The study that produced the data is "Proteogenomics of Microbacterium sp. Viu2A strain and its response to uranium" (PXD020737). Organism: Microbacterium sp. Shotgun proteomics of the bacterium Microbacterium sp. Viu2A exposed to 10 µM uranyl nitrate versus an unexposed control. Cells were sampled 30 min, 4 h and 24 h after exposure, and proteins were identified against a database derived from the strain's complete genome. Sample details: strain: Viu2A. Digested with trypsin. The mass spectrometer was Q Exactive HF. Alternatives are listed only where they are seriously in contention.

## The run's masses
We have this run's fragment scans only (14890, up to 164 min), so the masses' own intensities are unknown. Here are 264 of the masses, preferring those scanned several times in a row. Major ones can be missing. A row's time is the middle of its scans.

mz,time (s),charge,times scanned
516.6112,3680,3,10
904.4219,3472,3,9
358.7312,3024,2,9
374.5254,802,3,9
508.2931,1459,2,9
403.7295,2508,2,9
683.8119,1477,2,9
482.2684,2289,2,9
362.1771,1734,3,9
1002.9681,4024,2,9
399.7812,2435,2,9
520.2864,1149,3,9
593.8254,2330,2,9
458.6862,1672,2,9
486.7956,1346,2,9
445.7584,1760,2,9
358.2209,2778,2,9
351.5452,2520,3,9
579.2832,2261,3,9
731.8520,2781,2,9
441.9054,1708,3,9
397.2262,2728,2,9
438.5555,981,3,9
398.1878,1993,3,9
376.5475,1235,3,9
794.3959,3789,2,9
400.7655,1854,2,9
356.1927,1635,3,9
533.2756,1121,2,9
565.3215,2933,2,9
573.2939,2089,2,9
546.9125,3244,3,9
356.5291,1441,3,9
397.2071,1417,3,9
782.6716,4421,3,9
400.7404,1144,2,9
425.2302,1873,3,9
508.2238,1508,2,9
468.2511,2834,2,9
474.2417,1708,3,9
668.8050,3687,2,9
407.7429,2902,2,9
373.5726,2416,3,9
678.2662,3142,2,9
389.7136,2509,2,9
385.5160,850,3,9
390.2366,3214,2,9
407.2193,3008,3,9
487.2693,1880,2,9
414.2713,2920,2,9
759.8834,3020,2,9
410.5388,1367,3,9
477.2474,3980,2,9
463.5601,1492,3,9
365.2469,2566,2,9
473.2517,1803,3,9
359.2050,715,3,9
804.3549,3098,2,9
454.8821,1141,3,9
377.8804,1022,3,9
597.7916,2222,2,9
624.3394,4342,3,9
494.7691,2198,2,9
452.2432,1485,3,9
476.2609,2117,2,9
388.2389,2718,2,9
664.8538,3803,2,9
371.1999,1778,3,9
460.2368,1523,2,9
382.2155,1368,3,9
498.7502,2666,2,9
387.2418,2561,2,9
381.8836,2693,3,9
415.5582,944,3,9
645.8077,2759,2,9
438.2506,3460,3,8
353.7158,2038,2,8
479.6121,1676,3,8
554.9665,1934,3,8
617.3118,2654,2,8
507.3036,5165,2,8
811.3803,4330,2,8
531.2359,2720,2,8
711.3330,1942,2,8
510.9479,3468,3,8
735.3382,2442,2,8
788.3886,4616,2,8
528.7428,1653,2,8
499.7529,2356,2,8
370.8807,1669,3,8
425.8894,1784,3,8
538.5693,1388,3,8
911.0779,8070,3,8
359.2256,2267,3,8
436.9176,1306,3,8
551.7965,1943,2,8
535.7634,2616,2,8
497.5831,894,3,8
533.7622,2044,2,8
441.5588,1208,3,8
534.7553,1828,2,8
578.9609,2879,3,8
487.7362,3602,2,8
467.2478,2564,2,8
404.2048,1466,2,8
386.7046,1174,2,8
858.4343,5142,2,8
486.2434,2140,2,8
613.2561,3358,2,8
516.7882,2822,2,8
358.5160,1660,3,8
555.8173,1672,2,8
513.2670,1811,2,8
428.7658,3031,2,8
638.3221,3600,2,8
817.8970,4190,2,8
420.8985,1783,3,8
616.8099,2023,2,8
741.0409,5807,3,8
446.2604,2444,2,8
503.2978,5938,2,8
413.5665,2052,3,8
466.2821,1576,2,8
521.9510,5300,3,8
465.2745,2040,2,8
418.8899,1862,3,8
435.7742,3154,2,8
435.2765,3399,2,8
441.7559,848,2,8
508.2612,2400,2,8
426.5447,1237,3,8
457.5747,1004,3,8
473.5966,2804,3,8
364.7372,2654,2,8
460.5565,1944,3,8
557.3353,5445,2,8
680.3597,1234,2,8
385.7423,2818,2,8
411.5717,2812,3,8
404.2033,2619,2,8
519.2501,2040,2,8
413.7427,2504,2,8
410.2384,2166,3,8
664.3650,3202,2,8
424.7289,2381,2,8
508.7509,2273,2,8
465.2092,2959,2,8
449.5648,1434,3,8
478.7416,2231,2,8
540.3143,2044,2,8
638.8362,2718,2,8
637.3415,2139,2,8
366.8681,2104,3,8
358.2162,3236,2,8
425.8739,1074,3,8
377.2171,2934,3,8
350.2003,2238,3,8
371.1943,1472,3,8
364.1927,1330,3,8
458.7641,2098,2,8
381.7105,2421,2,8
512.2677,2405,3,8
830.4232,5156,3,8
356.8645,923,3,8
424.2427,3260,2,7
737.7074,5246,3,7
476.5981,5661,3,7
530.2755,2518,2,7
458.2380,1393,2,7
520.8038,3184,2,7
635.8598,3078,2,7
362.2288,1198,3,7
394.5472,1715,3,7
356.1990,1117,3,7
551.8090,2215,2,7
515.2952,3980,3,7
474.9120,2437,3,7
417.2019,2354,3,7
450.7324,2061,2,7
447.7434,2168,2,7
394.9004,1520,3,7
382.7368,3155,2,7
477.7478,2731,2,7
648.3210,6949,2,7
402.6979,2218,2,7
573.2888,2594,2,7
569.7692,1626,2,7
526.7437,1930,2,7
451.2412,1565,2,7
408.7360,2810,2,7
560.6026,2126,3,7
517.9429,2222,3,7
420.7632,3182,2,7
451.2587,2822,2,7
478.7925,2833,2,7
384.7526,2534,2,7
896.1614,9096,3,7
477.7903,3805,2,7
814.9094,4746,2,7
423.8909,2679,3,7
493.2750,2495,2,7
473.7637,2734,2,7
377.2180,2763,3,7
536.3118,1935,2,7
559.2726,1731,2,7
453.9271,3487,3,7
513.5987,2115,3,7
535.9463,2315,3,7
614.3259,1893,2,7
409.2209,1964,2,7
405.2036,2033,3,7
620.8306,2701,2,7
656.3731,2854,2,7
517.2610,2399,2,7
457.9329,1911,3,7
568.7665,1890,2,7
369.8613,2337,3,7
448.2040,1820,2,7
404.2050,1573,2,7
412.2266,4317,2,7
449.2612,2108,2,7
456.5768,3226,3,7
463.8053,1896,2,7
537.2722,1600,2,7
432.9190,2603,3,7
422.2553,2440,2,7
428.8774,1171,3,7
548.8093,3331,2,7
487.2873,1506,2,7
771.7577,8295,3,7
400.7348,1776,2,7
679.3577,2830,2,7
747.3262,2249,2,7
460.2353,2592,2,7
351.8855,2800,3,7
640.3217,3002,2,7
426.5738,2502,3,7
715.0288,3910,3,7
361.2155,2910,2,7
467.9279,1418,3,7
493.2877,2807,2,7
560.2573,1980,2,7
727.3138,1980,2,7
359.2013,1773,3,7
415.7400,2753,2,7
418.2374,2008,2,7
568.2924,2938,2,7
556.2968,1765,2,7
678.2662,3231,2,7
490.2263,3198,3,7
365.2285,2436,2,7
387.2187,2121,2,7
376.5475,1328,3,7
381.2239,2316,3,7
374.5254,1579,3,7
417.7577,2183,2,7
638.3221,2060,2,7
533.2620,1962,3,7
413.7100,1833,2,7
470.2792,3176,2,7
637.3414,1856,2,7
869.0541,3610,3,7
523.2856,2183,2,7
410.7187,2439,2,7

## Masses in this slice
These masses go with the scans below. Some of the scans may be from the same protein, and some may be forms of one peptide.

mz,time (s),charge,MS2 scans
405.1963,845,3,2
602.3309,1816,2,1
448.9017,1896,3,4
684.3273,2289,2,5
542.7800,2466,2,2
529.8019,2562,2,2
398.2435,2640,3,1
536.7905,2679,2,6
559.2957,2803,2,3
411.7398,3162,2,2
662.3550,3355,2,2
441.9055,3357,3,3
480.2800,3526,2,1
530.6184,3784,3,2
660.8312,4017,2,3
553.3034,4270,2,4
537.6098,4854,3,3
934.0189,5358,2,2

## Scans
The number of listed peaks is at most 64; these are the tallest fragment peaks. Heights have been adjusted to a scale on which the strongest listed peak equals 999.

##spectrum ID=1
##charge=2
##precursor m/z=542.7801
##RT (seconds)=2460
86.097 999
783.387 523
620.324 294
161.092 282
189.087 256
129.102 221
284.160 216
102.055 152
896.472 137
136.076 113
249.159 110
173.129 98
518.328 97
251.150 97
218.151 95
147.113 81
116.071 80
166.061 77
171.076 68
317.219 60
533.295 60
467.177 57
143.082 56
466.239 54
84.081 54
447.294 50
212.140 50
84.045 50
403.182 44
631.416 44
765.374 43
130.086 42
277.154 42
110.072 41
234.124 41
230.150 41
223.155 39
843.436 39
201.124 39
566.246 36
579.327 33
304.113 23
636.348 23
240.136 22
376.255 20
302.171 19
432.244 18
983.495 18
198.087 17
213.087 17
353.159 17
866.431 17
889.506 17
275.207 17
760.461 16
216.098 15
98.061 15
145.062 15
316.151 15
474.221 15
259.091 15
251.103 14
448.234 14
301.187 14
Ions assigned: 147.11: y1 +K; 218.15: y2 +A; 317.22: y3 +V; 432.24: y4 +D; 533.30: y5 +T; 620.32: y6 +S; 783.39: y7 +Y; 896.47: y8 +I; 983.50: y9 +S; 189.09: b2 +TS; 302.17: b3 +I; 129.10: y1-H2O; 130.09: y1-NH3; 201.12: y2-NH3; 765.37: y7-H2O; 171.08: b2-H2O; 284.16: b3-H2O; 161.09: a2; 249.16: internal-IY-CO; 251.10: internal-YS; 277.15: internal-IY; 304.11: internal-STD; 316.15: internal-TDV; 403.18: internal-STDV; 467.18: internal-YSTD; 84.08: immonium K-NH3; 86.10: immonium L/I; 136.08: immonium Y
Candidates:
1. TSIYSTDVAK 99%

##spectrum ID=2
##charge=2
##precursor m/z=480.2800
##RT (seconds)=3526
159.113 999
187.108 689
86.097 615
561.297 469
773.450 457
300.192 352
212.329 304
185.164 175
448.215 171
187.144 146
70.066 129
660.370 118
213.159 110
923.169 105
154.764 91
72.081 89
Ions assigned: 448.22: y4; 561.30: y5 +L; 660.37: y6 +V; 773.45: y7 +L; 187.11: b2 +SV; 300.19: b3 +L; 159.11: a2; 185.16: internal-VL-CO; 213.16: internal-VL; 72.08: immonium V; 86.10: immonium L/I
Candidates:
1. SVLVLSEGR 99%

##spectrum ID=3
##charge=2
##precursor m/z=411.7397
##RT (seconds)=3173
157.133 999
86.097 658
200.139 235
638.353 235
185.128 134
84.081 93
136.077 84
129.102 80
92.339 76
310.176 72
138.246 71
Ions assigned: 310.18: y2 +YK; 638.35: y6; 185.13: b2 +AL; 129.10: y1-H2O; 157.13: a2; 84.08: immonium K-NH3; 86.10: immonium L/I; 136.08: immonium Y
Candidates:
1. ALGLGTYK 90%

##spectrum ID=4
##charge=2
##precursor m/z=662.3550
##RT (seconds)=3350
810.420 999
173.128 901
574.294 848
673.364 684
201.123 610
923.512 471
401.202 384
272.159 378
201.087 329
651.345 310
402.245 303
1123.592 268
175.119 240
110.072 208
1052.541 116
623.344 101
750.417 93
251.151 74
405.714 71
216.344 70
Ions assigned: 175.12: y1 +R; 402.25: y3 +QV; 574.29: y5 +GD; 673.36: y6 +V; 810.42: y7 +H; 405.71: y7²⁺; 923.51: y8 +L; 1052.54: y9 +E; 1123.59: y10 +A; 201.12: b2 +SL; 272.16: b3 +A; 401.20: b4 +E; 651.35: b6 +LH; 750.42: b7 +V; 173.13: a2; 201.09: internal-AE; 251.15: internal-LH; 110.07: immonium H
Candidates:
1. SLAELHVGDQVR 99%

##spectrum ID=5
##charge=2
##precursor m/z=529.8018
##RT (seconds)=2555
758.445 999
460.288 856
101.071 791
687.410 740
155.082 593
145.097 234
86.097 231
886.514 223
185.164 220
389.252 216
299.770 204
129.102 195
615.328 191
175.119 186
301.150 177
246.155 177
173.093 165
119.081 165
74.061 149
Ions assigned: 175.12: y1 +R; 389.25: y3 +TL; 460.29: y4 +A; 687.41: y6 +NI; 758.45: y7 +A; 886.51: y8 +Q; 173.09: b2 +AT; 301.15: b3 +Q; 155.08: b2-H2O; 145.10: a2; 74.06: immonium T; 86.10: immonium L/I; 101.07: immonium Q
Candidates:
1. ATQANIATLR 99%

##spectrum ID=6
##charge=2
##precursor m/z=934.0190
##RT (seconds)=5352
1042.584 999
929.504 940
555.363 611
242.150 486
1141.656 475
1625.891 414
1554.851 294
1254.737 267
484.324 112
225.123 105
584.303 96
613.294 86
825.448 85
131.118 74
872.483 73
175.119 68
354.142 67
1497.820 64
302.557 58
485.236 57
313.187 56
Ions assigned: 175.12: y1 +R; 484.32: y4 +PIV; 555.36: y5 +A; 872.48: y8 +TTD; 929.50: y9 +G; 1042.58: y10 +I; 1141.66: y11 +V; 1254.74: y12 +L; 1497.82: y15 +GGE; 1554.85: y16 +G; 1625.89: y17 +A; 242.15: b2 +LQ; 313.19: b3 +A; 613.29: b7; 825.45: b9 +LV; 225.12: b2-NH3
Candidates:
1. LQAGGGELVIGTTDAPIVR 99%

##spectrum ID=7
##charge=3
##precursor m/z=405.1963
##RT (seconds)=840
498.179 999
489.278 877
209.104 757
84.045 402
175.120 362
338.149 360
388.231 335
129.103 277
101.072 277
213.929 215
Ions assigned: 175.12: y1 +R; 388.23: y4 +GGV; 489.28: y5 +T; 209.10: b2 +AH; 338.15: b3 +E; 498.18: b4 +C(+57.02); 84.05: immonium E-H2O; 101.07: immonium Q
Candidates:
1. AHEC(+57.02)VQTGGVR 99%

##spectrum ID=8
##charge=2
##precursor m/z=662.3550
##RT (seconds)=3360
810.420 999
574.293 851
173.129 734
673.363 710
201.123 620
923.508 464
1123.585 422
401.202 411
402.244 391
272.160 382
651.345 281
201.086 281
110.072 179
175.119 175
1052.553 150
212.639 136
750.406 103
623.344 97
The same precursor as scan 4 and at about the same time. Shared peaks include scan 4's y1, y3, y5, y6, y7, y8, y9 and y10.
Ions assigned: 175.12: y1 +R; 402.24: y3 +QV; 574.29: y5 +GD; 673.36: y6 +V; 810.42: y7 +H; 923.51: y8 +L; 1052.55: y9 +E; 1123.59: y10 +A; 201.12: b2 +SL; 272.16: b3 +A; 401.20: b4 +E; 651.35: b6 +LH; 750.41: b7 +V; 173.13: a2; 201.09: internal-AE; 110.07: immonium H
Candidates:
1. SLAELHVGDQVR 99%

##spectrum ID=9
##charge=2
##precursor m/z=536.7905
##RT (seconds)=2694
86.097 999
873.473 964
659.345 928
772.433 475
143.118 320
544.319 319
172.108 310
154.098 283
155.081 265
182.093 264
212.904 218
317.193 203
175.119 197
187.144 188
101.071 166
Ions assigned: 175.12: y1 +R; 317.19: y3 +AA; 544.32: y5 +NL; 659.35: y6 +D; 772.43: y7 +I; 873.47: y8 +T; 182.09: b2-H2O; 101.07: a1; 172.11: a2; 86.10: immonium L/I
Candidates:
1. QATIDNLAAR 99%

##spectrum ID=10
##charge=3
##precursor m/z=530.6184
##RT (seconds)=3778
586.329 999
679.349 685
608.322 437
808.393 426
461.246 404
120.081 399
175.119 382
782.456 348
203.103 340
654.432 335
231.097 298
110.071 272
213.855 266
Ions assigned: 175.12: y1 +R; 461.25: y4 +TQG; 608.32: y5 +F; 679.35: y6 +A; 808.39: y7 +E; 586.33: b6; 782.46: b8 +PV; 120.08: immonium F
Candidates:
1. LRGATSPVEAFTQGR 90%

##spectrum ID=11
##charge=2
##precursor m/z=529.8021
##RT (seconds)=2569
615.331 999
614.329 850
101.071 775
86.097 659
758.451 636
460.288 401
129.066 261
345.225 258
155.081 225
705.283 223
Ions assigned: 460.29: y4; 758.45: y7 +ANI; 155.08: b2-H2O; 86.10: immonium L/I; 101.07: immonium Q
Candidates:
1. ATQANIATLR 60%

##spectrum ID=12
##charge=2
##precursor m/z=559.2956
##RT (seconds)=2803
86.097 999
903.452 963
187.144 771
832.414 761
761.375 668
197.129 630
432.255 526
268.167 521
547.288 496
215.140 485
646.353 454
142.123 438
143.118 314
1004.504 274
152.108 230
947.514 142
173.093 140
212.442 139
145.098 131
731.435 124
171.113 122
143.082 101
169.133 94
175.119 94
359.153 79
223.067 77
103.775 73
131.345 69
Ions assigned: 175.12: y1 +R; 432.26: y4 +GTV; 547.29: y5 +D; 646.35: y6 +V; 761.38: y7 +D; 832.41: y8 +A; 903.45: y9 +A; 1004.50: y10 +T; 215.14: b2 +LT; 197.13: b2-H2O; 268.17: b3-H2O; 187.14: a2; 143.08: internal-AA; 145.10: internal-TA-CO; 173.09: internal-TA; 86.10: immonium L/I
Candidates:
1. LTAADVDGTVR 99%

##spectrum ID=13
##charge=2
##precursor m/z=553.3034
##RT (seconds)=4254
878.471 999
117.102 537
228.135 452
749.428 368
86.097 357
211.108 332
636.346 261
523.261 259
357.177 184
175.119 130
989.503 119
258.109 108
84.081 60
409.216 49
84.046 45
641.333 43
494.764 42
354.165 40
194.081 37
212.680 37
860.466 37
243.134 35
Ions assigned: 175.12: y1 +R; 409.22: y3 +SF; 523.26: y4 +N; 636.35: y5 +I; 749.43: y6 +L; 878.47: y7 +E; 228.14: b2 +VQ; 357.18: b3 +E; 860.47: y7-H2O; 989.50: y8-NH3; 494.76: y8-H2O²⁺; 211.11: b2-NH3; 243.13: internal-EL; 258.11: internal-QE; 84.05: immonium E-H2O; 86.10: immonium L/I
Candidates:
1. VQELINSFR 99%

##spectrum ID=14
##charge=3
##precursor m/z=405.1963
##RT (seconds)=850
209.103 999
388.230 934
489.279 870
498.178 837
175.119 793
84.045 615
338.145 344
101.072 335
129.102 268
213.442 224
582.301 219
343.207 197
Same precursor as scan 7 and at about the same time. The peaks in common include that scan's b2, b3, b4, y1, y4 and y5.
Ions assigned: 175.12: y1 +R; 388.23: y4 +GGV; 489.28: y5 +T; 209.10: b2 +AH; 338.15: b3 +E; 498.18: b4 +C(+57.02); 84.05: immonium E-H2O; 101.07: immonium Q
Candidates:
1. AHEC(+57.02)VQTGGVR 99%

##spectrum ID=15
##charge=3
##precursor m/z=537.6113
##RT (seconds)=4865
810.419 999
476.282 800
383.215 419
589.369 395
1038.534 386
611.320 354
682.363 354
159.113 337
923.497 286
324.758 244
Ions assigned: 383.22: y3 +HAR; 611.32: y5 +LD; 682.36: y6 +A; 810.42: y8 +GA; 923.50: y9 +L; 1038.53: y10 +D; 159.11: a2
Candidates:
1. VSTDGLDLGAALDHAR 90%

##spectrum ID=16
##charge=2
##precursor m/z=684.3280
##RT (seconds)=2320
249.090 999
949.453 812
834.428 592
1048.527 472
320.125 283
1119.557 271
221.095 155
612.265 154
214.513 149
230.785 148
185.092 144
Ions assigned: 834.43: y8; 949.45: y9 +D; 1048.53: y10 +V; 1119.56: y11 +A; 249.09: b2 +M(+15.99)T; 320.13: b3 +A; 185.09: b2-CH4SO; 221.10: a2
Candidates:
1. M(+15.99)TAVDGTETISAR 90%

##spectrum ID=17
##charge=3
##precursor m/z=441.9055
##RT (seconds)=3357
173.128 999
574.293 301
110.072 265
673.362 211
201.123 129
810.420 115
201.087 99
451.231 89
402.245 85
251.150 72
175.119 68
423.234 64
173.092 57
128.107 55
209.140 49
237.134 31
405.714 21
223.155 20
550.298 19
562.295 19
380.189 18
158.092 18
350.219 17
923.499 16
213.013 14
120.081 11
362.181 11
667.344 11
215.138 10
The same neutral mass as scan 4, in a different charge state and at about the same time. The peaks in common include that scan's b2, y1, y3, y5, y6, y7, y7²⁺ and y8.
Ions assigned: 175.12: y1 +R; 402.25: y3 +QV; 574.29: y5 +GD; 673.36: y6 +V; 810.42: y7 +H; 405.71: y7²⁺; 923.50: y8 +L; 562.30: y10²⁺ +AE; 201.12: b2 +SL; 158.09: y1-NH3; 173.13: a2; 173.09: internal-AE-CO; 201.09: internal-AE; 209.14: internal-HV-CO; 223.16: internal-LH-CO; 237.13: internal-HV; 251.15: internal-LH; 350.22: internal-LHV; 362.18: internal-ELH-H2O; 380.19: internal-ELH; 451.23: internal-AELH; 110.07: immonium H
Candidates:
1. SLAELHVGDQVR 99%

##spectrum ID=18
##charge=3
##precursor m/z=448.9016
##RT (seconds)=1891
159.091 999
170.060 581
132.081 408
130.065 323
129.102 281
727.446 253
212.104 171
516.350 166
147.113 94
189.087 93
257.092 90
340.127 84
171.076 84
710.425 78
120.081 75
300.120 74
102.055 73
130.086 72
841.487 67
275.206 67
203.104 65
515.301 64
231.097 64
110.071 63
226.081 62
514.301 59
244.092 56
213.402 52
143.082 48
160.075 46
Ions assigned: 147.11: y1 +K; 275.21: y2 +K; 516.35: y4 +LQ; 727.45: y6 +PN; 841.49: y7 +N; 129.10: y1-H2O; 130.09: y1-NH3; 710.43: y6-NH3; 102.06: immonium E; 159.09: immonium W
Candidates:
1. WSTENPNLQKK 99%

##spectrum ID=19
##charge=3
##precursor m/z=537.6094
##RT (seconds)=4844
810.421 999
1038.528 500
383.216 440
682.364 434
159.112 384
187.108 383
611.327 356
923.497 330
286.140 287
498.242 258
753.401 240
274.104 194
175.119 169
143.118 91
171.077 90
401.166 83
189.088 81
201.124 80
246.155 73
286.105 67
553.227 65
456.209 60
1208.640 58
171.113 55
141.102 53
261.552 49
Same precursor as scan 15 and at about the same time. The peaks in common include that scan's y3, y5, y6, y8 and y10.
Ions assigned: 175.12: y1 +R; 246.16: y2 +A; 383.22: y3 +H; 498.24: y4 +D; 611.33: y5 +L; 682.36: y6 +A; 753.40: y7 +A; 810.42: y8 +G; 1038.53: y10 +DL; 1208.64: y12 +GL; 187.11: b2 +VS; 159.11: a2; 143.12: internal-GL-CO; 171.08: internal-ST-H2O; 171.11: internal-GL; 189.09: internal-ST; 274.10: internal-TDG; 286.14: internal-DGL; 401.17: internal-DGLD
Candidates:
1. VSTDGLDLGAALDHAR 99%

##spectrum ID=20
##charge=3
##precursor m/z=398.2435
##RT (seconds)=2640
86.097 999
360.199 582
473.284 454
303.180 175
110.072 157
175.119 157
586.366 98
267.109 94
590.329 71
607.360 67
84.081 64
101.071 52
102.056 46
Ions assigned: 175.12: y1 +R; 303.18: y2 +Q; 360.20: y3 +G; 473.28: y4 +I; 586.37: y5 +L; 607.36: b5; 590.33: b5-NH3; 267.11: internal-HE; 84.08: immonium K-NH3; 86.10: immonium L/I; 101.07: immonium Q; 102.06: immonium E; 110.07: immonium H
Candidates:
1. KVHELLIGQR 99%

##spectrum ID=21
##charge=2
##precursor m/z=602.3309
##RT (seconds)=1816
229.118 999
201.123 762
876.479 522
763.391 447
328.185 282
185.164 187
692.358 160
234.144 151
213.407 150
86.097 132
Ions assigned: 234.14: y2 +SK; 692.36: y6; 763.39: y7 +A; 876.48: y8 +I; 229.12: b2 +DL; 328.19: b3 +V; 201.12: a2; 86.10: immonium L/I
Candidates:
1. DLVIASQKDSK 99%

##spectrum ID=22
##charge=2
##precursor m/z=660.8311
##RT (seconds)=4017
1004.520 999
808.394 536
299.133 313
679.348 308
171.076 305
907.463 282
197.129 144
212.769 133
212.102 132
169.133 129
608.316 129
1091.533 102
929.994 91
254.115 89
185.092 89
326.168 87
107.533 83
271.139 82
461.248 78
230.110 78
Relative to scan 10, the neutral mass is about 269.19 Da lighter. Recurring here: scan 10's y4, y5, y6 and y7.
Ions assigned: 461.25: y4; 608.32: y5 +F; 679.35: y6 +A; 808.39: y7 +E; 907.46: y8 +V; 1004.52: y9 +P; 1091.53: y10 +S; 230.11: b3 +GAT; 212.10: b3-H2O; 299.13: b4-H2O; 169.13: internal-PV-CO; 185.09: internal-SP; 197.13: internal-PV; 326.17: internal-PVE
Candidates:
1. GATSPVEAFTQGR 99%

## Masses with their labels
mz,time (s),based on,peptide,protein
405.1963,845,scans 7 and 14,AHEC(+57.02)VQTGGVR,paaZ
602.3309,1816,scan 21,DLVIASQKDSK,carA
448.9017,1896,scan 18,WSTENPNLQKK,nrdF
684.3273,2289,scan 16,M(+15.99)TAVDGTETISAR,Histidinol-phosphatase (A0AAD3ZZW1)
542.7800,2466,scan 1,TSIYSTDVAK,Multifunctional oxoglutarate decarboxylase/oxoglutarate dehydrogenase thiamine pyrophosphate-binding subunit/dihydrolipoyllysine-residue succinyltransferase subunit (A0AAD3ZZE2)
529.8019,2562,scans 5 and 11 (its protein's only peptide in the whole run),ATQANIATLR,coaBC (rests on one peptide)
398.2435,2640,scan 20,KVHELLIGQR,Multifunctional oxoglutarate decarboxylase/oxoglutarate dehydrogenase thiamine pyrophosphate-binding subunit/dihydrolipoyllysine-residue succinyltransferase subunit (A0AAD3ZZE2)
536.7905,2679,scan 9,QATIDNLAAR,carA
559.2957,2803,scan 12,LTAADVDGTVR,ffh
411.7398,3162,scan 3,ALGLGTYK,carA
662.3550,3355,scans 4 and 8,SLAELHVGDQVR,paaZ
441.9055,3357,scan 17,SLAELHVGDQVR,paaZ
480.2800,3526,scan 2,SVLVLSEGR,ahcY
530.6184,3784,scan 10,LRGATSPVEAFTQGR,Multifunctional oxoglutarate decarboxylase/oxoglutarate dehydrogenase thiamine pyrophosphate-binding subunit/dihydrolipoyllysine-residue succinyltransferase subunit (A0AAD3ZZE2)
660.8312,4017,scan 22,GATSPVEAFTQGR,Multifunctional oxoglutarate decarboxylase/oxoglutarate dehydrogenase thiamine pyrophosphate-binding subunit/dihydrolipoyllysine-residue succinyltransferase subunit (A0AAD3ZZE2)
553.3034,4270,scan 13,VQELINSFR,Multifunctional oxoglutarate decarboxylase/oxoglutarate dehydrogenase thiamine pyrophosphate-binding subunit/dihydrolipoyllysine-residue succinyltransferase subunit (A0AAD3ZZE2)
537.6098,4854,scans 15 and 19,VSTDGLDLGAALDHAR,paaZ
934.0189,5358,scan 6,LQAGGGELVIGTTDAPIVR,paaZ

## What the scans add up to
- Scans 1, 10, 13, 20 and 22: 5 peptides of Multifunctional oxoglutarate decarboxylase/oxoglutarate dehydrogenase thiamine pyrophosphate-binding subunit/dihydrolipoyllysine-residue succinyltransferase subunit (F6W70_06085, A0AAD3ZZE2, Microbacterium maritypicum). These scans cover residues 345-354, 391-399, 702-711 and 1081-1095 of its 1228 residues.
- Scans 3, 9 and 21: 3 peptides of Carbamoyl phosphate synthase small chain (carA, A0AAD3X6U0, Microbacterium maritypicum). These scans cover residues 205-214, 280-287 and 382-392 of its 392 residues.
- Scans 4, 6, 7, 8, 14, 15, 17 and 19: 4 peptides of Phenylacetic acid degradation bifunctional protein PaaZ (paaZ, A0AAD3X1Q4, Microbacterium maritypicum). These scans cover residues 37-52, 245-255, 357-375 and 548-559 of its 693 residues.